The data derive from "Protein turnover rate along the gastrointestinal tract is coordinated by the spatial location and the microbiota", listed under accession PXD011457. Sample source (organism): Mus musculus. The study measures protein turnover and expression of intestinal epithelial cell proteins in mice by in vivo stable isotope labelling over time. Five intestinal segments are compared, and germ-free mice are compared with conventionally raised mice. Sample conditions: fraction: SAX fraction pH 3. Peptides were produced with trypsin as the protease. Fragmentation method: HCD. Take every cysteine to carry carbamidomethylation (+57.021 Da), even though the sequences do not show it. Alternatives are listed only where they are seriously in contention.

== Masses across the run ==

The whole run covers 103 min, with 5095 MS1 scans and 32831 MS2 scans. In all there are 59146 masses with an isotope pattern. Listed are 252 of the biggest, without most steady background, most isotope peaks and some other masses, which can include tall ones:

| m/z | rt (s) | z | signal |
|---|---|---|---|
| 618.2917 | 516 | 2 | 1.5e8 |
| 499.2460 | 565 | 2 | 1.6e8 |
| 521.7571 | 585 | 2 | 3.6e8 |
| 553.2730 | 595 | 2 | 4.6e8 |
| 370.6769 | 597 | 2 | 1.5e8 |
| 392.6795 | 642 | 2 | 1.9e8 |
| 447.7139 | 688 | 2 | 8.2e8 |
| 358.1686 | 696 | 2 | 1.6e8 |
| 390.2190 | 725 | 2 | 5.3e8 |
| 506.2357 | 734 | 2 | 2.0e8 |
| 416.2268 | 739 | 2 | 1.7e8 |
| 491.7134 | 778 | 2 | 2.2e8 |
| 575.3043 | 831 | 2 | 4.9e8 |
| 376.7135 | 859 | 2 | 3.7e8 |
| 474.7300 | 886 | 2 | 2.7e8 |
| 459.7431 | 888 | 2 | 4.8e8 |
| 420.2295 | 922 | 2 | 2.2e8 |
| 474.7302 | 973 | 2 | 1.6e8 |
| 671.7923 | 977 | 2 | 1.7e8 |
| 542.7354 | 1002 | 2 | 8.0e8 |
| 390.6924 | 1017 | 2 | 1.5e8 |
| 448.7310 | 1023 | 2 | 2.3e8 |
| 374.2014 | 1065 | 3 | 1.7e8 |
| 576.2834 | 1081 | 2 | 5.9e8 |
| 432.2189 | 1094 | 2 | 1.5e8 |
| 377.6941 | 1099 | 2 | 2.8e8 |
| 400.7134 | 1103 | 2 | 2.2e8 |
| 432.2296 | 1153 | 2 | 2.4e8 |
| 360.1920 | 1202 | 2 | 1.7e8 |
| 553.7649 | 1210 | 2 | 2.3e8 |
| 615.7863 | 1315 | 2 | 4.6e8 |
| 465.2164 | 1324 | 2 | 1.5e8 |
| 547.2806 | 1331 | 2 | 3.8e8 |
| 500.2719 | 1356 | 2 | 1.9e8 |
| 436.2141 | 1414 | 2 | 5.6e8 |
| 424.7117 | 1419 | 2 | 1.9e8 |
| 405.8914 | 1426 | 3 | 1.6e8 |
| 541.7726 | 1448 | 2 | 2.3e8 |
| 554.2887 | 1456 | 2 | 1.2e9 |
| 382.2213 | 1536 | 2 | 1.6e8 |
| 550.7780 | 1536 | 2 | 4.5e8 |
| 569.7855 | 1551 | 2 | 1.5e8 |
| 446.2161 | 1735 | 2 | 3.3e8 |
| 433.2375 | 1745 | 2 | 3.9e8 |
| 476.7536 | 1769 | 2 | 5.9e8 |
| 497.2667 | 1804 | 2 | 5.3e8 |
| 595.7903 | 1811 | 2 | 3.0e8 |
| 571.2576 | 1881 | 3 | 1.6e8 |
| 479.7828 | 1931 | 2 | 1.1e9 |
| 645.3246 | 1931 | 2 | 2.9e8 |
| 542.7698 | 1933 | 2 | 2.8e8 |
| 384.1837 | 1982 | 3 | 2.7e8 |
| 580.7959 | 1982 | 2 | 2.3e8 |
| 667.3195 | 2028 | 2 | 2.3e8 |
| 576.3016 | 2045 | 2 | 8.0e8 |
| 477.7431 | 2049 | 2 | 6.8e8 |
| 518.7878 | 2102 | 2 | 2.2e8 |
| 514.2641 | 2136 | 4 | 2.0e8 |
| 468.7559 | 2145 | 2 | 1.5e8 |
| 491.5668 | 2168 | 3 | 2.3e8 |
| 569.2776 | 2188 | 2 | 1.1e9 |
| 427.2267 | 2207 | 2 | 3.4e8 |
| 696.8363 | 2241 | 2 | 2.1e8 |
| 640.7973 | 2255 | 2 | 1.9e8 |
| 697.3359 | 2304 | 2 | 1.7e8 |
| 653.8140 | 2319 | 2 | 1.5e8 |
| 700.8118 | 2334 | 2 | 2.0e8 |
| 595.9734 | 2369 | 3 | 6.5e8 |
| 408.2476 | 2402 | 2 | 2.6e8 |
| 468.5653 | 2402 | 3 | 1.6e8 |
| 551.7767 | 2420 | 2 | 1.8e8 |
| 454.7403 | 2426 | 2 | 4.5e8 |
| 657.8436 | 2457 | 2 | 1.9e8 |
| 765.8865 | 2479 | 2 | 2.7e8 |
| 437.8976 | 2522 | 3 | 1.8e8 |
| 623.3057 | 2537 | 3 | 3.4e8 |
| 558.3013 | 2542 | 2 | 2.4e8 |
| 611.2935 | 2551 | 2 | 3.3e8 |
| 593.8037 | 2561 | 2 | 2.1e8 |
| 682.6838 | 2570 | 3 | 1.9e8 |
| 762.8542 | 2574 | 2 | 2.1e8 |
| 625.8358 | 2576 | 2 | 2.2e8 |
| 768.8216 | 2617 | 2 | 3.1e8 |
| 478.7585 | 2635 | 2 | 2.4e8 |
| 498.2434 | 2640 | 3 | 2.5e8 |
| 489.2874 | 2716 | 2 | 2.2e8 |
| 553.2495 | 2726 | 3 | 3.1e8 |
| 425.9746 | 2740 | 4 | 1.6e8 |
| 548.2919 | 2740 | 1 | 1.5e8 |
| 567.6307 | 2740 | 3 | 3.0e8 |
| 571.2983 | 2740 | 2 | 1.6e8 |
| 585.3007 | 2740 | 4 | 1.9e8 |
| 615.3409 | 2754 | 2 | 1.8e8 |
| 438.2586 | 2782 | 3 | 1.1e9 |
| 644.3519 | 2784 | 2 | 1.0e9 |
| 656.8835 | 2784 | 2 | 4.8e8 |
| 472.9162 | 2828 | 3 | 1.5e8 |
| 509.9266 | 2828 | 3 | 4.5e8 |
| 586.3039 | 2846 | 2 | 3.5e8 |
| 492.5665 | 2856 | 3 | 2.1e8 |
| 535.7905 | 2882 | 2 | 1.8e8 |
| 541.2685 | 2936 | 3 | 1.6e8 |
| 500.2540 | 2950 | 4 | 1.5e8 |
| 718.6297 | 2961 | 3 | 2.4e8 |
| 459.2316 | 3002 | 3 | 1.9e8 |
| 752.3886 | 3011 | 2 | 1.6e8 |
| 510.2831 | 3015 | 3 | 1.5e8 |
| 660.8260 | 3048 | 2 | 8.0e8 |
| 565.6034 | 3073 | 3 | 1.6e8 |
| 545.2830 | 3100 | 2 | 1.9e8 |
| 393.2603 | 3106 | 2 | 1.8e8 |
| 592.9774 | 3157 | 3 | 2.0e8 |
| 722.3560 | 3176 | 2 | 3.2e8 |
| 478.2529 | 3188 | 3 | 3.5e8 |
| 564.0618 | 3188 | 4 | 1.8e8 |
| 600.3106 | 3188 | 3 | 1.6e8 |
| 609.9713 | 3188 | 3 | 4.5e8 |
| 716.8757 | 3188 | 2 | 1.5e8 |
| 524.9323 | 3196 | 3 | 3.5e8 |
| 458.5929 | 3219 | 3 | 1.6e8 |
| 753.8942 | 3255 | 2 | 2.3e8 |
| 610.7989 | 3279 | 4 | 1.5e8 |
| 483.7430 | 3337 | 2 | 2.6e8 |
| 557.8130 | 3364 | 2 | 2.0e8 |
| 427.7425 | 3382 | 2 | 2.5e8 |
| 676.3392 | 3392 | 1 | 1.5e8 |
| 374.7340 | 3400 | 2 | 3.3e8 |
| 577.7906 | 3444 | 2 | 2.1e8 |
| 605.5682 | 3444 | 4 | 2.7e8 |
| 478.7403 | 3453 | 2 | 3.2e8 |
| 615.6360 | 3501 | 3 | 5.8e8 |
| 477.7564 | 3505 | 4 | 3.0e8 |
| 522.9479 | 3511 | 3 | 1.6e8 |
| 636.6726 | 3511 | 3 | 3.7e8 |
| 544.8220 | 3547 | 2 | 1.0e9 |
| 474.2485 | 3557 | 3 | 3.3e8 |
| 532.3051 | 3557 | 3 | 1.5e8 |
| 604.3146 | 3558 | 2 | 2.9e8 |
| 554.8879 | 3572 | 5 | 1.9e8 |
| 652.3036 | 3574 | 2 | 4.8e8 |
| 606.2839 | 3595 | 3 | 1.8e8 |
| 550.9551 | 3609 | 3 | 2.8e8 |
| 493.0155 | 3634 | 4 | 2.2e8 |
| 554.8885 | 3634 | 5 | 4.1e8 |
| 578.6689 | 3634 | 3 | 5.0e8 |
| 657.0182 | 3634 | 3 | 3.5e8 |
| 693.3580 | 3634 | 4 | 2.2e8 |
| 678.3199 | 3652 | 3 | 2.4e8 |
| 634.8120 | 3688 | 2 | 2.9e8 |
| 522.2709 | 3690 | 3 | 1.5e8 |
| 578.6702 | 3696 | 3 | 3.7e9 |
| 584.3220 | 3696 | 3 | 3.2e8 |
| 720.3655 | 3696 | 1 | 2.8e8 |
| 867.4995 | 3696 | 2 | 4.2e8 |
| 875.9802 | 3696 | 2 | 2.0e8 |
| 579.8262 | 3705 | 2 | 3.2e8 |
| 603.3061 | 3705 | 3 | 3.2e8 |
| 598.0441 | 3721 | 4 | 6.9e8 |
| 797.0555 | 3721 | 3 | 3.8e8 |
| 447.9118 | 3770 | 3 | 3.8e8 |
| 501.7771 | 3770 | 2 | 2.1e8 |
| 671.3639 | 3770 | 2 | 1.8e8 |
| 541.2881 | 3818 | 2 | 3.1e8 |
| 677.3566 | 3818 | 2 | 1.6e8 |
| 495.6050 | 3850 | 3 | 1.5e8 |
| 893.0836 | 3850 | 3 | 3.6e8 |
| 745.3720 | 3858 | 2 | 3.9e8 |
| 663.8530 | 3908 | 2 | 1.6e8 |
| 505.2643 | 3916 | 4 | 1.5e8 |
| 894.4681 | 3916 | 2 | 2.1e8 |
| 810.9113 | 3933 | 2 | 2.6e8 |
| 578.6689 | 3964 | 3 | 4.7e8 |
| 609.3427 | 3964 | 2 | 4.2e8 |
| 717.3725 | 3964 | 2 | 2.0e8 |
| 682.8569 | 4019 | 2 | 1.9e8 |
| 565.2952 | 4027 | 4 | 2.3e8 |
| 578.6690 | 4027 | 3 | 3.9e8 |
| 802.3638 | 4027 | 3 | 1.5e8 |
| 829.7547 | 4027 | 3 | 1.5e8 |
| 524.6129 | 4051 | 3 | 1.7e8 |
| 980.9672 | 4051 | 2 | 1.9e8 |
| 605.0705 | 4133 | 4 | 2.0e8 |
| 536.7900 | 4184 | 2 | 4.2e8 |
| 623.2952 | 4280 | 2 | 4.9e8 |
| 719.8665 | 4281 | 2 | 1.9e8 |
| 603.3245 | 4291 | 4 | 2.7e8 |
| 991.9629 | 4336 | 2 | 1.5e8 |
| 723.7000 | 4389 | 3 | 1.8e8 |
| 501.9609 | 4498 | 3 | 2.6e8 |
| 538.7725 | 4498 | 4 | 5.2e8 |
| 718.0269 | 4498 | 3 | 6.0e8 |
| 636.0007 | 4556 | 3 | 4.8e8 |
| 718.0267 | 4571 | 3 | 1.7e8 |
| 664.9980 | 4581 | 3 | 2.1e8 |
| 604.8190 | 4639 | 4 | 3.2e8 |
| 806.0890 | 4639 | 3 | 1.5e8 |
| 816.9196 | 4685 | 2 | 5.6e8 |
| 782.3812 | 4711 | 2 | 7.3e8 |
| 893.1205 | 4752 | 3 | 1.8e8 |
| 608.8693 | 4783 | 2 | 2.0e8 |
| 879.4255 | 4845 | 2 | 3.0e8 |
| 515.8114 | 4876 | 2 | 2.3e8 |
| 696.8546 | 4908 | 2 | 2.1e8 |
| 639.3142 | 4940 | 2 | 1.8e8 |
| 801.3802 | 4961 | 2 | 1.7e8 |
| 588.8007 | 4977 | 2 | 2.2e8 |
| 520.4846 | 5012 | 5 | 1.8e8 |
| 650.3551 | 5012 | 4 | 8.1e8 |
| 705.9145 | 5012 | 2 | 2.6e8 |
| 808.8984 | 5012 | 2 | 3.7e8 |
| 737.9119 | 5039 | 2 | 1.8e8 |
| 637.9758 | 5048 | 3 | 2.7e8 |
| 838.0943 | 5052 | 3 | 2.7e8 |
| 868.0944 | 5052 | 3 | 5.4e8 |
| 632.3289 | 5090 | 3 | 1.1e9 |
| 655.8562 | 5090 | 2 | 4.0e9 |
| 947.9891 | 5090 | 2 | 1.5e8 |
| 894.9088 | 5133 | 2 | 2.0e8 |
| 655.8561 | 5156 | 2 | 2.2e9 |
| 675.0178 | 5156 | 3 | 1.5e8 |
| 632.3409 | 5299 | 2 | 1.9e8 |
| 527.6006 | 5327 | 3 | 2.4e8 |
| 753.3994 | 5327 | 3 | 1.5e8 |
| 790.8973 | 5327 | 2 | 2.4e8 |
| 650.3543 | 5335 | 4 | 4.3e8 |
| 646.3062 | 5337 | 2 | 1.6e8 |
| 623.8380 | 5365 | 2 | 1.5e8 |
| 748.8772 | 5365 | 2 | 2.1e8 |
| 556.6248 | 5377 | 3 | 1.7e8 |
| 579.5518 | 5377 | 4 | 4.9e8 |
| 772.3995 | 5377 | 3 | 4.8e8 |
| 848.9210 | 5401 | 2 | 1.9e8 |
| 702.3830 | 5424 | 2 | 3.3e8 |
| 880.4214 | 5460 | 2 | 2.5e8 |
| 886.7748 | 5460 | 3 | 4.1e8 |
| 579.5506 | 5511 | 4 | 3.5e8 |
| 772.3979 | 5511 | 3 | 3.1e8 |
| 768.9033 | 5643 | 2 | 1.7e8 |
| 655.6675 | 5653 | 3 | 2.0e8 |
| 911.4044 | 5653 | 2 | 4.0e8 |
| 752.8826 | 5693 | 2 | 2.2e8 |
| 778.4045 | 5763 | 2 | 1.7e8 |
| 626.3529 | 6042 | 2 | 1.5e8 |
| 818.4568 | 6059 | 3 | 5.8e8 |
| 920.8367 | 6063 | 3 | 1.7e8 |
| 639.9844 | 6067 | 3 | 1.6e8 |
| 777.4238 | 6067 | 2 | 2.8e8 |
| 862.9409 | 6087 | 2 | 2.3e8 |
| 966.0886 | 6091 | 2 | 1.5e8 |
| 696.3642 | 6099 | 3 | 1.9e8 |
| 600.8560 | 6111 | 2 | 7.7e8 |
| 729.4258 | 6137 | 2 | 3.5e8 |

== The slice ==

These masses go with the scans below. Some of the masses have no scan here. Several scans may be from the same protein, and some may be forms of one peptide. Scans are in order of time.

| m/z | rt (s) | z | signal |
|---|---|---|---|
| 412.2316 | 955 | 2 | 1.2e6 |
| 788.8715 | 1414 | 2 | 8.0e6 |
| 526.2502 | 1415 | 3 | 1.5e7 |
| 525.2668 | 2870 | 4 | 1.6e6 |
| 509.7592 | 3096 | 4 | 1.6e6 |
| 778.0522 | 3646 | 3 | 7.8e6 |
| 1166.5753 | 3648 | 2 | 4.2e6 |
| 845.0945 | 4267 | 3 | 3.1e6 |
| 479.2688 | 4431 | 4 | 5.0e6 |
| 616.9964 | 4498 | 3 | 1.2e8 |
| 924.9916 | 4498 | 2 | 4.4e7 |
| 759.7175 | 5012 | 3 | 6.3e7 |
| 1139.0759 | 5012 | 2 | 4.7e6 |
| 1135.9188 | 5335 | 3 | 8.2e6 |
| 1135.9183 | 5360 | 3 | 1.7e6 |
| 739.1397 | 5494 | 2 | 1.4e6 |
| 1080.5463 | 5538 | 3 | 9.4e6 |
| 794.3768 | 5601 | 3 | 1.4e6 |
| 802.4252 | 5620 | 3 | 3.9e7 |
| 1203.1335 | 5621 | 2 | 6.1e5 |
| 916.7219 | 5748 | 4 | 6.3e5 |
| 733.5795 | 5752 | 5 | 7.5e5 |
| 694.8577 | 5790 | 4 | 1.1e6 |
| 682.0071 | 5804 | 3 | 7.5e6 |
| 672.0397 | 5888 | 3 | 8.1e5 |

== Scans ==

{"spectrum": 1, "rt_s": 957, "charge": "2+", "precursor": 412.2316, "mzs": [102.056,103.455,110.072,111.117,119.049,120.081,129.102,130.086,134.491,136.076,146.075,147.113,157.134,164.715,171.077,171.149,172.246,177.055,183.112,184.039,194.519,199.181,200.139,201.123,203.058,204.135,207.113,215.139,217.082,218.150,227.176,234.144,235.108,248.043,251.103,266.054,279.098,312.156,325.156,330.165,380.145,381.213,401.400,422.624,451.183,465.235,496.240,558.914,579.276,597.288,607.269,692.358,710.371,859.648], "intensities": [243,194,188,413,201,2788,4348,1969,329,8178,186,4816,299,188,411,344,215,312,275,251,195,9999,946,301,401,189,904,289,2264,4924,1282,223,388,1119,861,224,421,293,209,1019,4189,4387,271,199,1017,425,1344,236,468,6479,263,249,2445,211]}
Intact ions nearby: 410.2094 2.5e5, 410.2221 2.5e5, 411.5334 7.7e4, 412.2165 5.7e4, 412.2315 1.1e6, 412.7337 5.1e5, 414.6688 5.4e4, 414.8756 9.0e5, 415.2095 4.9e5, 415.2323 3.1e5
Peaks accounted for: 199.18 a2, 136.08 imm. Y, 597.29 y5, 218.15 y2, 147.11 y1, 381.21 y3, 129.10 y1-H2O, 380.15 int. TDY, 710.37 y6, 217.08 int. TD, 130.09 y1-NH3, 496.24 y4, 227.18 b2, 330.17 int. ITD, 451.18 int. TDYA, 200.14 y2-H2O, 207.11 int. YA-CO, 251.10 int. DY-CO, 579.28 y5-H2O, 279.10 int. DY, 235.11 int. YA, 201.12 y2-NH3, 312.16 int. ITD-H2O, 215.14 int. IT, 692.36 y6-H2O
Likeliest peptide: IITDYAK
Conf.: 99%
Competing matches: none

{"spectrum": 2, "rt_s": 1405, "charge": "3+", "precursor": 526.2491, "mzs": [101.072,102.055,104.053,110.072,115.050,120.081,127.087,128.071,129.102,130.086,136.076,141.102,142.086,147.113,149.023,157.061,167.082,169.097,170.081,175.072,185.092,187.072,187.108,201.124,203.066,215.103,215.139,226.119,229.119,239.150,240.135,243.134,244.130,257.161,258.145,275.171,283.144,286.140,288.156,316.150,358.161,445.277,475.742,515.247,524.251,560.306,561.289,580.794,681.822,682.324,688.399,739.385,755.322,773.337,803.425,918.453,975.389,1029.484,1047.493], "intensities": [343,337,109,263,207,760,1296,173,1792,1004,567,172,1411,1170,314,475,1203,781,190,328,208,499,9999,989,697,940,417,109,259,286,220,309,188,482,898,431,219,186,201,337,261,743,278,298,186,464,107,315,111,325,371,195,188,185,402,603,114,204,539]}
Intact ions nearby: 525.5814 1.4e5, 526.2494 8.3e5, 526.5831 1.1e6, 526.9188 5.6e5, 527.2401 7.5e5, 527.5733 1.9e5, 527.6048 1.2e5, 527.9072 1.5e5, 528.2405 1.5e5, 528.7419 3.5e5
Peaks accounted for: 187.11 a2, 129.10 y1-H2O, 147.11 y1, 130.09 y1-NH3, 201.12 int. DI-CO, 215.10 b2, 258.15 y2-NH3, 445.28 y4, 203.07 int. SD, 918.45 y8, 1047.49 y9, 257.16 y2-H2O, 560.31 y5, 275.17 y2, 215.14 int. IE-CO, 803.43 y7, 688.40 y6, 101.07 imm. Q, 102.06 imm. E, 316.15 int. SDI, 175.07 int. SD-CO, 580.79 y10^2, 243.13 int. IE, 515.25 y9-H2O^2, 358.16 int. DIE, 229.12 int. DI, 1029.48 y9-H2O, 244.13 int. DK, 524.25 y9^2, 286.14 int. DGI, 681.82 y12^2
Likeliest peptide: DVSDIEDDKDGIQK
Conf.: 99%
Competing matches: none

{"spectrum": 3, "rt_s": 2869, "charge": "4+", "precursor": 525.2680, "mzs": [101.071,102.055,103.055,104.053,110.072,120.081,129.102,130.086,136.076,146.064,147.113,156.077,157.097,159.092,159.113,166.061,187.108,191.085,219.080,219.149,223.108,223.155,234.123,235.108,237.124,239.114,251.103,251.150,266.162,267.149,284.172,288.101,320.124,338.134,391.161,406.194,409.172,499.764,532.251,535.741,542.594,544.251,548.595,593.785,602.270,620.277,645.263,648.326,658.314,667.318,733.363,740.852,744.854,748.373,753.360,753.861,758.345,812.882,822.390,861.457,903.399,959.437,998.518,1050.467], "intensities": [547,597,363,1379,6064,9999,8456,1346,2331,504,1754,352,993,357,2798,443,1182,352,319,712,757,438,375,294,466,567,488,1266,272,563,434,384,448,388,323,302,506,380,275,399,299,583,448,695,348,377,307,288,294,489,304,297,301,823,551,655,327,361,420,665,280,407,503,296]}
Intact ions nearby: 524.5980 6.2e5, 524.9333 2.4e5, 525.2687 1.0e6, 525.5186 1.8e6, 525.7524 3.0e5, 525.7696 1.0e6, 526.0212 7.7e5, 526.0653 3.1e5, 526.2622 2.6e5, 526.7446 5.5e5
Peaks accounted for: 129.10 a2, 110.07 imm. H, 159.11 int. VS-CO, 136.08 imm. Y, 147.11 y1, 130.09 y1-NH3, 251.15 int. LH, 187.11 int. VS, 157.10 b2, 748.37 y6, 861.46 y7, 753.86 y12^2 iso1, 239.11 int. HT, 753.36 y12^2, 101.07 imm. Q, 998.52 y8, 223.16 int. LH-CO, 499.76 y8^2, 812.88 y13-H2O^2, 159.09 imm. W, 406.19 y4, 744.85 y12-NH3^2
Likeliest peptide: GVSVLHTYQDHLWRSGDK
Conf.: 90%
Competing matches: none

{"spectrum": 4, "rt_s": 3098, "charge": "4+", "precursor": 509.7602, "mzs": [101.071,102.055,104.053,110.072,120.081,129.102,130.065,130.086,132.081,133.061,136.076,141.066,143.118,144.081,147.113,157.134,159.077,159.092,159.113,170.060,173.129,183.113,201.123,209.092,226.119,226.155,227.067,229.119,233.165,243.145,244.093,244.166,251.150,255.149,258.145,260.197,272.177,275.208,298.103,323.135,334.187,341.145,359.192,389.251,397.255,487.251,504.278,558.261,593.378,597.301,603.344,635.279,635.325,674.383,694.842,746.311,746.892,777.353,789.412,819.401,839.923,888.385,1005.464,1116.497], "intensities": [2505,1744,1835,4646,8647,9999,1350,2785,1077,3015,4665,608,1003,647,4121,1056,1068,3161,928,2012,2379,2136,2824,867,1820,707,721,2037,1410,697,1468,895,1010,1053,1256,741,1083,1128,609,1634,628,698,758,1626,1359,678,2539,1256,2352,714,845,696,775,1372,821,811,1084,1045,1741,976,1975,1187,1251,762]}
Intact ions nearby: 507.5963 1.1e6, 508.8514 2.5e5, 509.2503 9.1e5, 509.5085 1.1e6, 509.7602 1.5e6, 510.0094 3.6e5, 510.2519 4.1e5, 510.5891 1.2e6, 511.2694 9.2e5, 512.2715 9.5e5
Peaks accounted for: 129.10 y1-H2O, 136.08 imm. Y, 147.11 y1, 201.12 a2, 130.09 y1-NH3, 504.28 y4, 101.07 imm. Q, 229.12 b2, 839.92 y15^2, 102.06 imm. E, 789.41 y7, 389.25 y3, 674.38 y6, 558.26 b10-H2O^2, 275.21 y2, 746.89 y13^2, 603.34 y5, 1116.50 b10-NH3, 487.25 y4-NH3
Likeliest peptide: LDQGEYERAAIDAVDNKK at M+1
Conf.: 99%
Competing matches: none

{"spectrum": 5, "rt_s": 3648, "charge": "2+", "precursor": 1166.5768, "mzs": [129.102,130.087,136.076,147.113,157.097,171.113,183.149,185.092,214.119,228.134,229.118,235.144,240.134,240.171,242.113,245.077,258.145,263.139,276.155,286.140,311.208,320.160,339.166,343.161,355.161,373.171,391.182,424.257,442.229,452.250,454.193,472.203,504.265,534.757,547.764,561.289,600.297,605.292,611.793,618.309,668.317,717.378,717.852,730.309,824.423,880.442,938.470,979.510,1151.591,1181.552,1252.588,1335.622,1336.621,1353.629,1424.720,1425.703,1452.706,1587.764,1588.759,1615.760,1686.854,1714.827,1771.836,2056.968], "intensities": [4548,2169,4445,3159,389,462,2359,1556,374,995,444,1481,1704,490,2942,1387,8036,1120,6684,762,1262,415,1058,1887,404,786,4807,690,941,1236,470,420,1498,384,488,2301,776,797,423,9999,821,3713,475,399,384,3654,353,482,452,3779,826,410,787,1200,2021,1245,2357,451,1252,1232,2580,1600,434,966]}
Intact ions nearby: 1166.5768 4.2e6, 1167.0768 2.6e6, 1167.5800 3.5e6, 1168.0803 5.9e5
Peaks accounted for: 618.31 y6, 258.15 y2-H2O, 276.16 y2, 391.18 y3, 129.10 y1-H2O, 136.08 imm. Y, 1181.55 b11, 717.38 y7, 880.44 y8, 147.11 y1, 242.11 b3, 1686.85 a16, 1452.71 b14, 561.29 y5, 130.09 y1-NH3, 1424.72 a14, 343.16 int. GGLD, 1714.83 b16, 185.09 b2, 504.27 y4, 235.14 int. VY-CO, 245.08 int. DE, 452.25 b5, 1615.76 b15, 1353.63 b13, 263.14 int. VY, 339.17 b4, 228.13 int. GGL, 1252.59 b12, 668.32 b7, 1336.62 b13-NH3, 373.17 y3-H2O, 600.30 y6-H2O, 286.14 int. GLD, 424.26 a5, 979.51 y9, 717.85 b14-H2O^2, 171.11 int. GL, 1151.59 y11, 229.12 int. LD, 320.16 int. YVG, 1335.62 b13-H2O, 157.10 a2, 824.42 b8, 214.12 a3, 938.47 b9
Likeliest peptide: (ac)-AAGPISERNQDATVYVGGLDEK
Conf.: 99%
Competing matches: none

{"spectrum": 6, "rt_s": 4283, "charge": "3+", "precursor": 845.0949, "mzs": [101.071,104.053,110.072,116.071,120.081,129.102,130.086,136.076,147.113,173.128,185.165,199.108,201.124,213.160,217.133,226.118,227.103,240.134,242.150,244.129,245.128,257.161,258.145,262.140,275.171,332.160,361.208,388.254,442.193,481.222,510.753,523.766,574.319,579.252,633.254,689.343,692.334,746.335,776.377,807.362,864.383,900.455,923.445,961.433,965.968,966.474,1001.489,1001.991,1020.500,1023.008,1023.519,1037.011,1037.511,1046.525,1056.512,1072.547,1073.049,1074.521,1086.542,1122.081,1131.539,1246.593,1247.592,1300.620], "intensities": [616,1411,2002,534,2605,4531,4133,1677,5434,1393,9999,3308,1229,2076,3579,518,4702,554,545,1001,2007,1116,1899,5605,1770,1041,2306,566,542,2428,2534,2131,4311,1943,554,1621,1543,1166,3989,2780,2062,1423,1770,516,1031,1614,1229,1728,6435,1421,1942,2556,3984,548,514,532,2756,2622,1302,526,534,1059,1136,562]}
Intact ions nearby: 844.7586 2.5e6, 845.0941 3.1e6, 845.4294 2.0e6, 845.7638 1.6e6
Peaks accounted for: 262.14 y2, 147.11 y1, 129.10 y1-H2O, 130.09 y1-NH3, 1037.51 b20^2 iso1, 1037.01 b20^2, 361.21 y3, 1001.99 b19^2 iso1, 966.47 b18^2 iso1, 900.46 b17^2, 104.05 imm. M, 1086.54 b21^2, 201.12 a2, 1001.49 b19^2, 965.97 b18^2, 244.13 y2-H2O, 101.07 imm. Q, 242.15 int. AAV
Likeliest peptide: EVCTVVARRAAQLCGAGMAAVVDK at M+1
Conf.: 20%
Competing matches: EVCTVVARRAAQ(deam)LCGAGMAAVVDK, probability 10%

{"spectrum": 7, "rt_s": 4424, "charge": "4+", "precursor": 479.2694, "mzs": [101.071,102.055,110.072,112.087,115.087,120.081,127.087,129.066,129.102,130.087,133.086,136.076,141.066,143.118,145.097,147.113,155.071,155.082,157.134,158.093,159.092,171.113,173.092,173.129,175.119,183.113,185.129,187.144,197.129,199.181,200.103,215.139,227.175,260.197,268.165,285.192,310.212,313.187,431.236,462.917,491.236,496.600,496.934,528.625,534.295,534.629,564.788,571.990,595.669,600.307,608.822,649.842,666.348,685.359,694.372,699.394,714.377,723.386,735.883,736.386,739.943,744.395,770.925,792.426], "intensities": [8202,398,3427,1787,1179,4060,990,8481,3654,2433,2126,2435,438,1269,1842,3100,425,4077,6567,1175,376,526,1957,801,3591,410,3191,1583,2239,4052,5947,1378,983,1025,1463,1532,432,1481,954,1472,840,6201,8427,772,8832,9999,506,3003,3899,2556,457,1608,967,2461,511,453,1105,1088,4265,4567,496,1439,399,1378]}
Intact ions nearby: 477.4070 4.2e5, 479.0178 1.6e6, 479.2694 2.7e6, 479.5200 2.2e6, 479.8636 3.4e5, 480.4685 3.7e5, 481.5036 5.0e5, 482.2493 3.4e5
Peaks accounted for: 534.63 y14^3 iso1, 534.30 y14^3, 129.07 b2, 496.93 y13^3 iso1, 101.07 a2, 157.13 int. AL-CO, 496.60 y13^3, 200.10 b3, 736.39 y13-NH3^2 iso1, 735.88 y13-NH3^2, 155.08 int. TA-H2O, 199.18 int. LI-CO, 595.67 y16^3, 175.12 y1, 185.13 int. AL, 571.99 y15^3, 600.31 y10-NH3^2, 685.36 y12-NH3^2, 197.13 int. IT-H2O, 173.09 int. TA, 145.10 int. TA-CO, 112.09 imm. R-NH3, 649.84 y11-NH3^2, 187.14 int. IT-CO, 285.19 a4, 313.19 b4, 462.92 y12^3, 744.40 y13^2, 215.14 int. IT, 792.43 y14-NH3^2, 143.12 int. AV-CO, 158.09 y1-NH3, 227.18 int. LI, 431.24 y4, 171.11 int. AV, 564.79 y9-NH3^2, 608.82 y10^2, 102.06 imm. E
Likeliest peptide: GAALITAVACRIREAGQR at M+1
Conf.: 90%
Competing matches: none

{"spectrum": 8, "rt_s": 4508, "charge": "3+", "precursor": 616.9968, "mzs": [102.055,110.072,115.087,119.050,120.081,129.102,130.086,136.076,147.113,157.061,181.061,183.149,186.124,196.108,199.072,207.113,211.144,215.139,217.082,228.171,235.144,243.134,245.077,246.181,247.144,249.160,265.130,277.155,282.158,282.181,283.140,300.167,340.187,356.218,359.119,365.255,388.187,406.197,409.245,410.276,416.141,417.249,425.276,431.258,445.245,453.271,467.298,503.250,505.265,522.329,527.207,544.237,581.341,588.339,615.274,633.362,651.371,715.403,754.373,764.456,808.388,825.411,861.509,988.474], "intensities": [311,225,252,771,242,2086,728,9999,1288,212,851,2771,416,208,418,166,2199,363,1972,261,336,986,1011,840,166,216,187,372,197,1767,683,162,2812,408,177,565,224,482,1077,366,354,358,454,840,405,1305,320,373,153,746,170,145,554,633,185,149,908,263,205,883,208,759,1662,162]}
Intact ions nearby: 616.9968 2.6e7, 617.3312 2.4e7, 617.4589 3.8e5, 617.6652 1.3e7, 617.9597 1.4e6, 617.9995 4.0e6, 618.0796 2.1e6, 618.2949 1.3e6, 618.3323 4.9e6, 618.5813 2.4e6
Peaks accounted for: 136.08 imm. Y, 340.19 int. PLE, 183.15 int. PL-CO, 211.14 int. PL, 129.10 y1-H2O, 217.08 a2, 282.18 int. PLA, 861.51 y7, 453.27 int. PLEI, 147.11 y1, 409.25 y3, 245.08 b2, 243.13 int. LE, 651.37 y5, 764.46 y6, 431.26 y7^2, 246.18 y2, 825.41 b8, 522.33 y4, 130.09 y1-NH3, 406.20 int. EIY, 186.12 int. GK, 356.22 int. LEI, 445.25 int. PLAY, 503.25 int. YPLE, 277.16 int. IY, 410.28 int. KPLA, 215.14 int. LE-CO, 416.14 b4, 102.06 imm. E, 715.40 int. PLEIYV, 228.17 y2-H2O, 388.19 int. EIY-H2O, 249.16 int. IY-CO, 808.39 b8-NH3, 754.37 b7, 359.12 b3, 527.21 b5-NH3, 300.17 int. NGK, 988.47 b9, 505.27 int. EIYV, 633.36 y5-H2O, 544.24 b5
Likeliest peptide: DENGKPLAYPLEIYVK
Conf.: 99%
Competing matches: none

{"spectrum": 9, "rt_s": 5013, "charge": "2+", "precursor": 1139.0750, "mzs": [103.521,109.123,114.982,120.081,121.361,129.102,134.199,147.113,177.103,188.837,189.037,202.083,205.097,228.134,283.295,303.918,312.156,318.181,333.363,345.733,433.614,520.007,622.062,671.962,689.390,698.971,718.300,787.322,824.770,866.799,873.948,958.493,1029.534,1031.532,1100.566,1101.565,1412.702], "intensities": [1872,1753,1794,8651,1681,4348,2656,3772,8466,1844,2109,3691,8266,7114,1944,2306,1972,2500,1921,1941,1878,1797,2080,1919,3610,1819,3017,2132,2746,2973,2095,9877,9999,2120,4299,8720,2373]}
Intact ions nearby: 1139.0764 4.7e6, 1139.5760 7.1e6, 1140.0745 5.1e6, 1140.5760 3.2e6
Peaks accounted for: 1029.53 y10, 958.49 y9, 1101.57 y21-H2O^2, 120.08 imm. F, 177.10 a2, 205.10 b2, 228.13 int. LN, 129.10 y1-H2O, 1100.57 y11, 147.11 y1, 202.08 int. NS, 689.39 y6, 718.30 b7-NH3, 318.18 b3, 1412.70 y14-NH3
Likeliest peptide: GFLNSSELSELAAGPDREGSLK
Conf.: 90%
Competing matches: none

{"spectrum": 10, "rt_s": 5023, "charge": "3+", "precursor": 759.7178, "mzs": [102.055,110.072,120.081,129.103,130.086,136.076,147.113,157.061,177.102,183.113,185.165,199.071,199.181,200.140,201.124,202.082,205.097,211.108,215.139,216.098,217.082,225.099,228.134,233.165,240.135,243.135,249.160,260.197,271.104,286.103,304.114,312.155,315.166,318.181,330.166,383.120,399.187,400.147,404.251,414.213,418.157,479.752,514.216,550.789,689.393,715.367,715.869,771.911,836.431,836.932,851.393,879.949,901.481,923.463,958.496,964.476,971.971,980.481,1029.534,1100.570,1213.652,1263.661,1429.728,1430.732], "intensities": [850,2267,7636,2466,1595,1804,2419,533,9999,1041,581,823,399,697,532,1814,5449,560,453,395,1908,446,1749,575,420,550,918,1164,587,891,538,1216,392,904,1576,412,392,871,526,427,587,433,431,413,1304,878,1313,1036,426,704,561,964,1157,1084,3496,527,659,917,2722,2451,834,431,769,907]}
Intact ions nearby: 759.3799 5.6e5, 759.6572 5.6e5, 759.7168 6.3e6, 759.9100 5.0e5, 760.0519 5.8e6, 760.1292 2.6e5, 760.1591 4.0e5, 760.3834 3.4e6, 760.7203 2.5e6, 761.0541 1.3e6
Same neutral mass as scan 9, at another charge and at about the same time. Shared peaks include that scan's b2, b3, y1, y6, y9, y10 and y11.
Peaks accounted for: 177.10 a2, 120.08 imm. F, 205.10 b2, 958.50 y9, 1029.53 y10, 129.10 y1-H2O, 1100.57 y11, 147.11 y1, 217.08 int. SE, 202.08 int. NS, 228.13 int. LN, 130.09 y1-NH3, 330.17 int. SEL, 715.87 y14^2 iso1, 689.39 y6, 312.16 int. SEL-H2O, 260.20 y2, 901.48 y8, 923.46 y18^2, 183.11 int. LS-H2O, 771.91 y15^2, 879.95 y17^2, 980.48 y19^2, 1430.73 y14 iso1, 318.18 b3, 286.10 int. SSE-H2O, 715.37 y14^2, 102.06 imm. E, 1213.65 y12, 199.07 int. SE-H2O, 1429.73 y14, 836.93 y16^2 iso1, 200.14 int. LN-CO, 971.97 y19-NH3^2, 418.16 int. NSSE, 243.14 int. EL, 304.11 int. SSE, 201.12 int. LS, 404.25 y4, 215.14 int. EL-CO, 479.75 y9^2, 414.21 b4-H2O, 836.43 y16^2, 550.79 y11^2, 315.17 int. LNS
Likeliest peptide: GFLNSSELSELAAGPDREGSLK
Conf.: 99%
Competing matches: none

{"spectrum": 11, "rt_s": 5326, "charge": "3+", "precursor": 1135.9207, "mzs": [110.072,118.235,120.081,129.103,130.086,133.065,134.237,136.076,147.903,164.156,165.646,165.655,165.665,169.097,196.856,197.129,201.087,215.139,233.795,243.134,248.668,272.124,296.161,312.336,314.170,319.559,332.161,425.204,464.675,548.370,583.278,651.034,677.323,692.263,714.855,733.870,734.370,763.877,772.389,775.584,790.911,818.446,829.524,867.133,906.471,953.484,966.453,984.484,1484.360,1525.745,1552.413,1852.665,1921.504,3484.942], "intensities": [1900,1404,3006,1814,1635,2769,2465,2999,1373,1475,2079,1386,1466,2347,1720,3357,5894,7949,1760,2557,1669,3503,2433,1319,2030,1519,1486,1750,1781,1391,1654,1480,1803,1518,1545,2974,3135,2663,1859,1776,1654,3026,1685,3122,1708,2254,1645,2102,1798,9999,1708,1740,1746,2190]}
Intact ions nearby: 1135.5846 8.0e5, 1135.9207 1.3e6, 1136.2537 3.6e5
Peaks accounted for: 1525.75 y13, 215.14 a2, 201.09 int. AE, 272.12 int. AEA, 197.13 int. PV, 734.37 b14^2 iso1, 818.45 y7, 120.08 imm. F, 136.08 imm. Y, 733.87 b14^2, 243.13 b2, 296.16 b3-H2O, 169.10 int. PA, 984.48 b9, 314.17 b3, 110.07 imm. H, 772.39 b7-H2O, 129.10 y1-H2O, 677.32 b6, 425.20 b4-H2O, 966.45 b9-H2O, 130.09 y1-NH3, 714.86 y12^2, 332.16 int. PAY
Likeliest peptide: EIAEAYLGHPVTNAVITVPAYFNDSQRQATK at M+2
Conf.: 90%
Competing matches: none

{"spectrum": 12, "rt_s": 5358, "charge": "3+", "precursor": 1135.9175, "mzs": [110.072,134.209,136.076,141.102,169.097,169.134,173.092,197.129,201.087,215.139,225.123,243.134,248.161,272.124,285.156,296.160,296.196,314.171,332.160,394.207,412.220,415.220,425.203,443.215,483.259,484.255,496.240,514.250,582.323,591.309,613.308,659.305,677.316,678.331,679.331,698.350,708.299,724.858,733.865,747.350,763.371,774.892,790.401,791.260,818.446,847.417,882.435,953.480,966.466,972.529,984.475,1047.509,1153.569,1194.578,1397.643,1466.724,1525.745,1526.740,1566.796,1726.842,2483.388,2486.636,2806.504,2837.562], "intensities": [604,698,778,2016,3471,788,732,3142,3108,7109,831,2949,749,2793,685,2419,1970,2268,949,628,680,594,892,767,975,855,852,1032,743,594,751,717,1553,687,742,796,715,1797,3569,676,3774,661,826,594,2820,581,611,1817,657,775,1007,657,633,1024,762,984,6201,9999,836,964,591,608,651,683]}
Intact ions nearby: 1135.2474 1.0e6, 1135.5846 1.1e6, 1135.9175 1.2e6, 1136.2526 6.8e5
Peaks accounted for: 1526.74 y13 iso1, 215.14 a2, 1525.75 y13, 763.37 y13^2, 733.87 b14^2, 169.10 int. PA, 197.13 int. PV, 201.09 int. AE, 243.13 b2, 818.45 y7, 272.12 int. AEA, 296.16 b3-H2O, 314.17 b3, 141.10 int. PA-CO, 724.86 b14-H2O^2, 677.32 b6, 514.25 b5, 1194.58 y10, 984.48 b9, 1466.72 b14, 483.26 int. PVTNA, 332.16 int. PAY, 425.20 b4-H2O, 496.24 b5-H2O, 225.12 b2-H2O, 790.40 b7, 698.35 b13^2, 169.13 int. PV-CO, 136.08 imm. Y, 443.22 b4, 248.16 y2, 582.32 int. PVTNAV, 679.33 y11^2, 173.09 int. AT, 659.31 b6-H2O, 708.30 int. PAYFND, 285.16 int. NAV, 412.22 int. PVTN, 774.89 b15-NH3^2, 966.47 b9-H2O, 1047.51 y9, 110.07 imm. H, 415.22 a4, 847.42 b8
Likeliest peptide: EIAEAYLGHPVTNAVITVPAYFNDSQRQATK at M+2
Conf.: 99%
Competing matches: none

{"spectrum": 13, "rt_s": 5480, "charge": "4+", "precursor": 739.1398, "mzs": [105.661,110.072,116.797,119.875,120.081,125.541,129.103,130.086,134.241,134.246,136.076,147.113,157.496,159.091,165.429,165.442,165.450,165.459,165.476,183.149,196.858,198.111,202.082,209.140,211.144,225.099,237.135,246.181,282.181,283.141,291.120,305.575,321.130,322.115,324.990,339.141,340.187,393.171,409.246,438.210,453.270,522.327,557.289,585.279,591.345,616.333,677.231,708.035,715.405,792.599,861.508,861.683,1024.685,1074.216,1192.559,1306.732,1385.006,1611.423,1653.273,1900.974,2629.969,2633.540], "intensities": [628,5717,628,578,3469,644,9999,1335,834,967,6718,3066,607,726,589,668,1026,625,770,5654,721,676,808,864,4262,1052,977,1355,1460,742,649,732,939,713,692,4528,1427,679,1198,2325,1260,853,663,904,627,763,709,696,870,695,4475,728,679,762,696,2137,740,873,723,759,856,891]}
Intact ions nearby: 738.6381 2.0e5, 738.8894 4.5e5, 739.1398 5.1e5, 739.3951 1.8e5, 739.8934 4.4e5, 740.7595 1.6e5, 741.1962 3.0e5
Peaks accounted for: 129.10 y1-H2O, 136.08 imm. Y, 110.07 imm. H, 183.15 int. PL-CO, 339.14 b3, 861.51 y7, 211.14 int. PL, 120.08 imm. F, 147.11 y1, 438.21 b4, 282.18 int. PLA, 340.19 int. PLE, 246.18 y2, 130.09 y1-NH3, 453.27 int. PLEI, 409.25 y3, 225.10 int. SH, 237.14 int. HV, 321.13 b3-H2O, 585.28 b5, 715.41 int. PLEIYV, 209.14 int. HV-CO, 522.33 y4, 202.08 b2, 616.33 int. PLEIY, 322.12 b3-NH3
Likeliest peptide: NSHVFFATAKDENGKPLAYPLEIYVK at M+2
Conf.: 85%
Competing matches: none

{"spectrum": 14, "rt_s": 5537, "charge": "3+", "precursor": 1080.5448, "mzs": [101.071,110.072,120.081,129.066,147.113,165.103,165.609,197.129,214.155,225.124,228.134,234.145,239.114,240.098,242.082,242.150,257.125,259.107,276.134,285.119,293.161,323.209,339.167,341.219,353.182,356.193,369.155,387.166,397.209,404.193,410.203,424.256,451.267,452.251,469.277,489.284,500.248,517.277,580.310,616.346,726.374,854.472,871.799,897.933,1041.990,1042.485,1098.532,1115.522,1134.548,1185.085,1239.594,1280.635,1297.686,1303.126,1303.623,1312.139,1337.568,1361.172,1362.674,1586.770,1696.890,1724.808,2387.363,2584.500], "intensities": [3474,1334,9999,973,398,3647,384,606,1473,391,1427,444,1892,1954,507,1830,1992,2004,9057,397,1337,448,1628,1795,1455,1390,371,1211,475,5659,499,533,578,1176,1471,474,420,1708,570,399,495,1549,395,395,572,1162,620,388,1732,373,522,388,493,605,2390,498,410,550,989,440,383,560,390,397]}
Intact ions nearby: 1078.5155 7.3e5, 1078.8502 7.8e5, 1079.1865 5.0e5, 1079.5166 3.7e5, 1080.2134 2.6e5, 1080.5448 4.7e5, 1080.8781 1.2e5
Peaks accounted for: 120.08 imm. F, 276.13 b2, 404.19 b3, 101.07 imm. Q, 1303.62 y23-NH3^2 iso1, 259.11 b2-NH3, 257.13 int. QQ, 242.15 int. QL, 341.22 int. QLV, 517.28 b4, 854.47 y7, 214.16 int. QL-CO, 469.28 int. QQLV, 228.13 int. VQ, 356.19 int. VQQ, 110.07 imm. H, 387.17 b3-NH3, 1042.49 y18^2 iso1, 1098.53 y19^2, 1303.13 y23-NH3^2, 1041.99 y18^2, 1361.17 y24^2, 1297.69 y11, 397.21 y3, 489.28 a4, 234.15 y2, 500.25 b4-NH3, 616.35 b5, 147.11 y1
Likeliest peptide: FQQLVQQVALGTMAHCQNLTDRLSTYSK at M+2
Conf.: 75%
Competing matches: FQQLVQQVALGTMAHCQ(deam)NLTDRLSTYSK at M+1, probability 10%
Deamidation and a 13C precursor both add about 1 Da.

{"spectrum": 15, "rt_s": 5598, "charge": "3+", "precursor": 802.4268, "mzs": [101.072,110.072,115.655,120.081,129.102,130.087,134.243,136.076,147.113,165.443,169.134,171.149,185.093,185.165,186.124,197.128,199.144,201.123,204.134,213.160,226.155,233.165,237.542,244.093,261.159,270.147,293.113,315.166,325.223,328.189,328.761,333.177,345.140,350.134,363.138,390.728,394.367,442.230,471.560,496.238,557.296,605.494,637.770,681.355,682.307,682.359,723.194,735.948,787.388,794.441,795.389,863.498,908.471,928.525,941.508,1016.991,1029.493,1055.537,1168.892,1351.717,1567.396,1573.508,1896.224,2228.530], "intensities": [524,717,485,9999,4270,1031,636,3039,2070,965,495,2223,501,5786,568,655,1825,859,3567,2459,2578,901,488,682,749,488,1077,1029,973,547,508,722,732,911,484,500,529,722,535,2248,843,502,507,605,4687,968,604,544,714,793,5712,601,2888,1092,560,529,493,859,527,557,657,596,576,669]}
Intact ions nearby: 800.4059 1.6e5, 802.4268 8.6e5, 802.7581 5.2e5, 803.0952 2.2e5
Peaks accounted for: 120.08 imm. F, 185.17 a2, 795.39 y7, 682.31 y6, 129.10 y1-H2O, 204.13 y2, 136.08 imm. Y, 908.47 y8, 226.16 int. PK, 213.16 b2, 496.24 y4, 147.11 y1, 293.11 int. EY, 130.09 y1-NH3, 315.17 y3-H2O, 325.22 int. PKV, 350.13 int. GEY, 233.17 int. LF-CO, 1055.54 y9, 557.30 b5, 261.16 int. LF, 345.14 int. DQT, 333.18 y3, 244.09 int. DQ, 197.13 int. VP, 863.50 b8-H2O, 186.12 y2-H2O, 328.19 b3, 101.07 imm. Q, 185.09 int. PS, 169.13 int. VP-CO
Likeliest peptide: LVDQTPKVPSDGLFLIGEYEGK
Conf.: 99%
Competing matches: none

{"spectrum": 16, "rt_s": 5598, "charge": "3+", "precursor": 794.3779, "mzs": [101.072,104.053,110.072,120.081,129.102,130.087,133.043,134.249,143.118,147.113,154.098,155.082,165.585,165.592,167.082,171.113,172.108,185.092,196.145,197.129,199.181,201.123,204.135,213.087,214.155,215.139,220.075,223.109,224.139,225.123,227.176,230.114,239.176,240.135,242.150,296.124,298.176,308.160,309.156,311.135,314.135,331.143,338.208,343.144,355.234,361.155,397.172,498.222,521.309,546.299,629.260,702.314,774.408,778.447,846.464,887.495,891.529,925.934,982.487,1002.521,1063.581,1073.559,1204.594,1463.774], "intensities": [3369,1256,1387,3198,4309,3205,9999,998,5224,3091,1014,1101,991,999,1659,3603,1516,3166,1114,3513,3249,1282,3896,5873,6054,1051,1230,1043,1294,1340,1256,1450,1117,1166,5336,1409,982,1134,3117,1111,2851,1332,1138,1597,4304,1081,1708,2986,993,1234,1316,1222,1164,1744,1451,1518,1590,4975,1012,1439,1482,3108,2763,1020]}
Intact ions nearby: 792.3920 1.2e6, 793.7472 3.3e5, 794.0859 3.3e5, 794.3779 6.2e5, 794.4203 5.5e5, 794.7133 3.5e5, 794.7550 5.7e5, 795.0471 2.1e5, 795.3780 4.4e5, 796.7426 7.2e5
Peaks accounted for: 133.04 imm. C(cam), 143.12 a2, 925.93 y16^2, 129.10 y1-H2O, 171.11 b2, 130.09 y1-NH3, 1073.56 y9, 147.11 y1, 314.14 int. PSE, 1204.59 y10, 343.14 int. LCS-H2O, 887.50 y7, 1002.52 y8, 296.12 int. PSE-H2O, 331.14 b3, 104.05 imm. M, 546.30 y4, 774.41 y6, 361.16 int. LCS, 298.18 int. SLP
Likeliest peptide: GLCSLPSETTMMADIVERNEK
Conf.: 99%
Competing matches: none

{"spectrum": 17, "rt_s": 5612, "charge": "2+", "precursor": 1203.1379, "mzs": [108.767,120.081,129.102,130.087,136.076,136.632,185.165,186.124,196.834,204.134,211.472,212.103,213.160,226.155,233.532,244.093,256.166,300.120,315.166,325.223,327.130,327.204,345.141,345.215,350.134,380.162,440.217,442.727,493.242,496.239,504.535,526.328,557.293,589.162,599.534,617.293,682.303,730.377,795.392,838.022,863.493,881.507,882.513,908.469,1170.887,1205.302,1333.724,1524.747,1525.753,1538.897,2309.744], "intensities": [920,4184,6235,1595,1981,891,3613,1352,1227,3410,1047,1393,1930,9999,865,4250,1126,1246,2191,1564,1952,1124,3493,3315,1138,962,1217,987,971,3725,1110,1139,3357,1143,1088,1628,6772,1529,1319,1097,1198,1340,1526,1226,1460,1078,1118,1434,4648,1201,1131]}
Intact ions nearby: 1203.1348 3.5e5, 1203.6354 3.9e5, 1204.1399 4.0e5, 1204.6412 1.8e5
Same neutral mass as scan 15, in a different charge state and at about the same time. The peaks in common include scan 15's b2, b5, y2, y4, y6, y7 and y8.
Peaks accounted for: 682.30 y6, 129.10 y1-H2O, 120.08 imm. F, 496.24 y4, 185.17 a2, 345.14 int. DQT, 204.13 y2, 557.29 b5, 315.17 y3-H2O, 136.08 imm. Y, 327.13 int. DQT-H2O, 213.16 b2, 617.29 int. PSDGLF, 130.09 y1-NH3, 325.22 int. PKV, 1524.75 y14, 186.12 y2-H2O, 881.51 b8, 795.39 y7, 300.12 int. PSD, 908.47 y8, 863.49 b8-H2O, 350.13 int. GEY, 327.20 int. TPK
Likeliest peptide: LVDQTPKVPSDGLFLIGEYEGK
Conf.: 90%
Competing matches: none

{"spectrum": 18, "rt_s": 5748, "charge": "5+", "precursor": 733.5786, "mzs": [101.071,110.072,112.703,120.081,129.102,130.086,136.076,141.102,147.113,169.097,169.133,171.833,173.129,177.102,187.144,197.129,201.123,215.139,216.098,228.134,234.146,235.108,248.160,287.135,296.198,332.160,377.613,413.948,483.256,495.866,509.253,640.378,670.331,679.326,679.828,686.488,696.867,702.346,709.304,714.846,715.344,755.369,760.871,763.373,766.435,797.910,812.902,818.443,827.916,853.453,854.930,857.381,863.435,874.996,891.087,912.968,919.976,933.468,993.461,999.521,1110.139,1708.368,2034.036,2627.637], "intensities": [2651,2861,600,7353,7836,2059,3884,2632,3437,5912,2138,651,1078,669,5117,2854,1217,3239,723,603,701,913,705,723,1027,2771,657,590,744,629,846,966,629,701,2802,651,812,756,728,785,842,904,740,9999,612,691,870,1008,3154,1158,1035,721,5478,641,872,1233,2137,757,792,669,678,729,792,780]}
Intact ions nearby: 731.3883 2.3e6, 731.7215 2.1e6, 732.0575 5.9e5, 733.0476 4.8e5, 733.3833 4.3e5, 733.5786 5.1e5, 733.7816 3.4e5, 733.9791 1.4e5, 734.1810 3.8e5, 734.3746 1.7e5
Peaks accounted for: 763.37 y13^2, 129.10 y1-H2O, 120.08 imm. F, 169.10 int. PA, 863.44 b16^2, 187.14 int. IT-CO, 136.08 imm. Y, 147.11 y1, 215.14 int. IT, 827.92 b15^2, 110.07 imm. H, 197.13 int. PV, 679.83 y11^2 iso1, 332.16 int. PAY, 101.07 imm. Q, 141.10 int. PA-CO, 169.13 int. PV-CO, 919.98 y16^2, 130.09 y1-NH3, 912.97 b17^2, 201.12 int. VT, 173.13 int. VT-CO, 854.93 b16-NH3^2, 818.44 y7, 235.11 int. AY, 755.37 b7-H2O, 812.90 y14^2, 509.25 y13^3, 715.34 y12^2 iso1, 714.85 y12^2, 933.47 y8, 702.35 b6, 483.26 int. PVTNA, 1708.37 b31^2, 287.14 int. TNA, 216.10 int. TN, 248.16 y2, 679.33 y11^2, 670.33 y11-H2O^2
Likeliest peptide: MKEIAEAYLGHPVTNAVITVPAYFNDSQRQATK at M+1
Conf.: 90%
Competing matches: none

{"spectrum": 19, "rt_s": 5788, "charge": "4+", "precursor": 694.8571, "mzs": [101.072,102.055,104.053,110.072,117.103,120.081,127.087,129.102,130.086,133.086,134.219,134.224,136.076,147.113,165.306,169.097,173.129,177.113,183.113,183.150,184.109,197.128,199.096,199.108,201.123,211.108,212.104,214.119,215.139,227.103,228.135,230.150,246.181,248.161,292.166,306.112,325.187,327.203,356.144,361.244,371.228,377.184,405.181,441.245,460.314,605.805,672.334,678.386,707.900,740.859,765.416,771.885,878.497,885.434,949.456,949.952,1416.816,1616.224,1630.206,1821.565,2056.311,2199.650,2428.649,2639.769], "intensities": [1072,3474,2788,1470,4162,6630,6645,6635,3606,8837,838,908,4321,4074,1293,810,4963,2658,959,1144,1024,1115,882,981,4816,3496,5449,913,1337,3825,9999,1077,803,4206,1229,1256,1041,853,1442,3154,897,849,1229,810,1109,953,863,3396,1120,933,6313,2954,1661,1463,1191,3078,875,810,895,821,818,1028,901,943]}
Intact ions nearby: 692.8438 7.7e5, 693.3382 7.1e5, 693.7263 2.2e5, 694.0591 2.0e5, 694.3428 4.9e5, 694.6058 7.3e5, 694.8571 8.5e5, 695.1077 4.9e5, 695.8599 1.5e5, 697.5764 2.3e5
Peaks accounted for: 228.14 b2, 129.10 y1-H2O, 120.08 imm. F, 765.42 y7, 173.13 int. IS-CO, 201.12 int. IS, 136.08 imm. Y, 248.16 y2, 147.11 y1, 227.10 int. PE, 130.09 y1-NH3, 211.11 b2-NH3, 102.06 imm. E, 678.39 y6, 361.24 y3, 949.95 b16^2 iso1, 771.89 b13^2, 104.05 imm. M, 878.50 y8, 356.14 int. PEE, 215.14 int. LT, 306.11 int. SSM, 405.18 int. SSMV, 292.17 int. YK, 949.46 b16^2, 197.13 int. LT-H2O, 460.31 y4, 230.15 y2-H2O, 101.07 imm. Q, 199.11 int. PE-CO, 183.11 int. IS-H2O, 214.12 int. VN, 327.20 b3, 377.18 int. VNY, 441.25 b4
Likeliest peptide: VQVNYKGESRSFFPEEISSMVLTK at M+1
Conf.: 90%
Competing matches: none

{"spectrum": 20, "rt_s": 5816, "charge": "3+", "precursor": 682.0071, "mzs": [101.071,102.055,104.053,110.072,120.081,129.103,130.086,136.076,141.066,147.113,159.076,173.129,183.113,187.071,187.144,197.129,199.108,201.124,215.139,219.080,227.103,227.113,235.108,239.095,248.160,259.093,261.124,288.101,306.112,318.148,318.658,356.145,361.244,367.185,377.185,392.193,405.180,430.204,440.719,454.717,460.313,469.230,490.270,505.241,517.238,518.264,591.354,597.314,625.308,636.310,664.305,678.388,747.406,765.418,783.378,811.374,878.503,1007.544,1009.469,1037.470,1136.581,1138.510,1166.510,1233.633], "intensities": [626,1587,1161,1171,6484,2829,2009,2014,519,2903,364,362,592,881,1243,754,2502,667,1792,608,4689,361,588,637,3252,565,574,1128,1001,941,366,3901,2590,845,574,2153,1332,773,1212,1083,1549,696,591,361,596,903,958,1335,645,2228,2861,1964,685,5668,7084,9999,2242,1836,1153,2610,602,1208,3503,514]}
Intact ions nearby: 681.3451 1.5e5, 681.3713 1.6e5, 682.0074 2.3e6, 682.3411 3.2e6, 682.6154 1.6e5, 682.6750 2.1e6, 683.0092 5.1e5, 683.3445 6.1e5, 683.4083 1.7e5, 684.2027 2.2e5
Peaks accounted for: 811.37 b7, 783.38 a7, 120.08 imm. F, 765.42 y7, 227.10 int. PE, 356.15 int. PEE, 1166.51 b10, 248.16 y2, 147.11 y1, 664.31 b6, 129.10 y1-H2O, 1037.47 b9, 361.24 y3, 199.11 int. PE-CO, 878.50 y8, 636.31 a6, 130.09 y1-NH3, 678.39 y6, 1007.54 y9, 215.14 int. LT, 102.06 imm. E, 460.31 y4, 405.18 int. SSMV, 187.14 int. LT-CO, 1138.51 a10, 104.05 imm. M, 1009.47 a9, 288.10 int. SSM-H2O, 454.72 b8^2, 306.11 int. SSM, 591.35 y5, 318.15 int. SMV, 187.07 b2, 430.20 b4, 197.13 int. LT-H2O, 469.23 int. PEEI, 747.41 y7-H2O, 201.12 int. IS, 219.08 int. SM, 1136.58 y10, 517.24 b5, 183.11 int. IS-H2O, 235.11 int. SF, 259.09 int. EE, 1233.63 y11, 159.08 a2, 173.13 int. IS-CO
Likeliest peptide: GESRSFFPEEISSMVLTK
Conf.: 99%
Competing matches: none

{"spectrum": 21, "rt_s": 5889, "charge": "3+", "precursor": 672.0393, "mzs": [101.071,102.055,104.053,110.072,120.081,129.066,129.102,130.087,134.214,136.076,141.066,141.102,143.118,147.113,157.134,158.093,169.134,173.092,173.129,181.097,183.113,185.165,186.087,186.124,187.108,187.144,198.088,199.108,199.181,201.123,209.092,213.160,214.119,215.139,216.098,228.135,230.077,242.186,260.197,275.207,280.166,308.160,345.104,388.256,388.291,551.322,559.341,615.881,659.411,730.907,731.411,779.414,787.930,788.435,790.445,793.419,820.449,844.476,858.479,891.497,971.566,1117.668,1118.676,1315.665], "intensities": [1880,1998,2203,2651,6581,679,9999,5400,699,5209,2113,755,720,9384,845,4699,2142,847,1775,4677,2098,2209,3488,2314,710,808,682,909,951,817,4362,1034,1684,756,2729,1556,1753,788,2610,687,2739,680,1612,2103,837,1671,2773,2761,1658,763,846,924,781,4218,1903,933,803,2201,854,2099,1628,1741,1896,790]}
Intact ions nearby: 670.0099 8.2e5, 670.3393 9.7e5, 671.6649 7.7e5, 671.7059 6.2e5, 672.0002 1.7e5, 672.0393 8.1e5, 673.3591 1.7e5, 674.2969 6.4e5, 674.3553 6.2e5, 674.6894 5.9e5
Peaks accounted for: 129.10 y1-H2O, 147.11 y1, 130.09 y1-NH3, 136.08 imm. Y, 209.09 b2-H2O, 788.44 y14^2 iso1, 559.34 y10^2, 615.88 y11^2, 260.20 y2, 844.48 y15^2, 388.26 y4, 102.06 a1, 1118.68 y10 iso1, 1117.67 y10, 551.32 y5, 345.10 int. NDD, 779.41 y14-NH3^2, 199.11 a2, 731.41 y13^2 iso1, 242.19 y2-H2O, 787.93 y14^2, 730.91 y13^2, 308.16 b3-H2O
Likeliest peptide: EPVLNDDLPSRLLYGAIK at M+1
Conf.: 99%
Competing matches: none

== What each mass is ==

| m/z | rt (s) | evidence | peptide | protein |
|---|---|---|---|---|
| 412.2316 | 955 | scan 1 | IITDYAK | Eif2d |
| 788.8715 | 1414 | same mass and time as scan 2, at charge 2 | DVSDIEDDKDGIQK | Hk2 |
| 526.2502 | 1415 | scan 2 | DVSDIEDDKDGIQK | Hk2 |
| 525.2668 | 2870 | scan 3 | GVSVLHTYQDHLWRSGDK | Eif2d |
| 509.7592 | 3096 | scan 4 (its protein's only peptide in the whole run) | LDQGEYERAAIDAVDNKK at M+1 | Ankib1 (rests on one peptide) |
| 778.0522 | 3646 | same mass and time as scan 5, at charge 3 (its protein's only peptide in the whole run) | (ac)-AAGPISERNQDATVYVGGLDEK | Sf3b4 (rests on one peptide) |
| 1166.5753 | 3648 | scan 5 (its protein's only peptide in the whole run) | (ac)-AAGPISERNQDATVYVGGLDEK | Sf3b4 (rests on one peptide) |
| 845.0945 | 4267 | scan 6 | EVCTVVARRAAQLCGAGMAAVVDK at M+1 (only a guess) | Hk2, if the peptide is right |
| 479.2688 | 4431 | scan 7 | GAALITAVACRIREAGQR at M+1 | Hk2 |
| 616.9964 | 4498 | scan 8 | DENGKPLAYPLEIYVK | Cdh17 |
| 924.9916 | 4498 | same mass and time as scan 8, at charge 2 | DENGKPLAYPLEIYVK | Cdh17 |
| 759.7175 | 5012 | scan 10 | GFLNSSELSELAAGPDREGSLK | Tsfm |
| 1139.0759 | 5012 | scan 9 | GFLNSSELSELAAGPDREGSLK | Tsfm |
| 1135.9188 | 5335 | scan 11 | EIAEAYLGHPVTNAVITVPAYFNDSQRQATK at M+2 | Hspa1a (or a close relative) |
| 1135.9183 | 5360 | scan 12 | EIAEAYLGHPVTNAVITVPAYFNDSQRQATK at M+2 | Hspa1a (or a close relative) |
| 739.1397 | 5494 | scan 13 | NSHVFFATAKDENGKPLAYPLEIYVK at M+2 | Cdh17 |
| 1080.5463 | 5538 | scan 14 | FQQLVQQVALGTMAHCQNLTDRLSTYSK at M+2 (uncertain) | Tsfm |
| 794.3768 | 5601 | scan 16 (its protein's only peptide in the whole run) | GLCSLPSETTMMADIVERNEK | Fmo2 (rests on one peptide) |
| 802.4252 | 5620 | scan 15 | LVDQTPKVPSDGLFLIGEYEGK | Cdh17 |
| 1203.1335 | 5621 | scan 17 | LVDQTPKVPSDGLFLIGEYEGK | Cdh17 |
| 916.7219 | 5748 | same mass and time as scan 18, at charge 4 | MKEIAEAYLGHPVTNAVITVPAYFNDSQRQATK at M+1 | Hspa1a (or a close relative) |
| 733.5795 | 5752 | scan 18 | MKEIAEAYLGHPVTNAVITVPAYFNDSQRQATK at M+1 | Hspa1a (or a close relative) |
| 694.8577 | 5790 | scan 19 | VQVNYKGESRSFFPEEISSMVLTK at M+1 | Hspa1a (or a close relative) |
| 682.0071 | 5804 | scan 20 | GESRSFFPEEISSMVLTK | Hspa1a (or a close relative) |
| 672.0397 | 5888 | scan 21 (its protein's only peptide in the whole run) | EPVLNDDLPSRLLYGAIK at M+1 | Fmo2 (rests on one peptide) |

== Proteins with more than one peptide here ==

- Scans 1 and 3: 2 peptides of Eukaryotic translation initiation factor 2D (Eif2d, Q61211). These scans cover residues 165-182 and 401-407 of its 570 residues.
- Scans 2 and 7: 2 peptides of Hexokinase-2 (Hk2, O08528). These scans cover residues 338-351 and 900-917 of its 917 residues. Scan 6 may belong here too.
- Scans 8, 13, 15 and 17: 3 peptides of Cadherin-17 (Cdh17, Q9R100). These scans cover residues 303-328 and 380-401 of its 827 residues.
- Scans 9, 10 and 14: 2 peptides of Elongation factor Ts, mitochondrial (Tsfm, Q9CZR8). These scans cover residues 133-182 of its 324 residues.
- Scans 11, 12, 18, 19 and 20: 4 peptides of Heat shock 70 kDa protein 1A (Hspa1a, Q61696). These scans cover residues 103-159 of its 641 residues. Each could also come from a close relative.
- Scans 16 and 21: 2 peptides of Dimethylaniline monooxygenase [N-oxide-forming] 2 (Fmo2, Q8K2I3). These scans cover residues 281-298 and 395-415 of its 535 residues.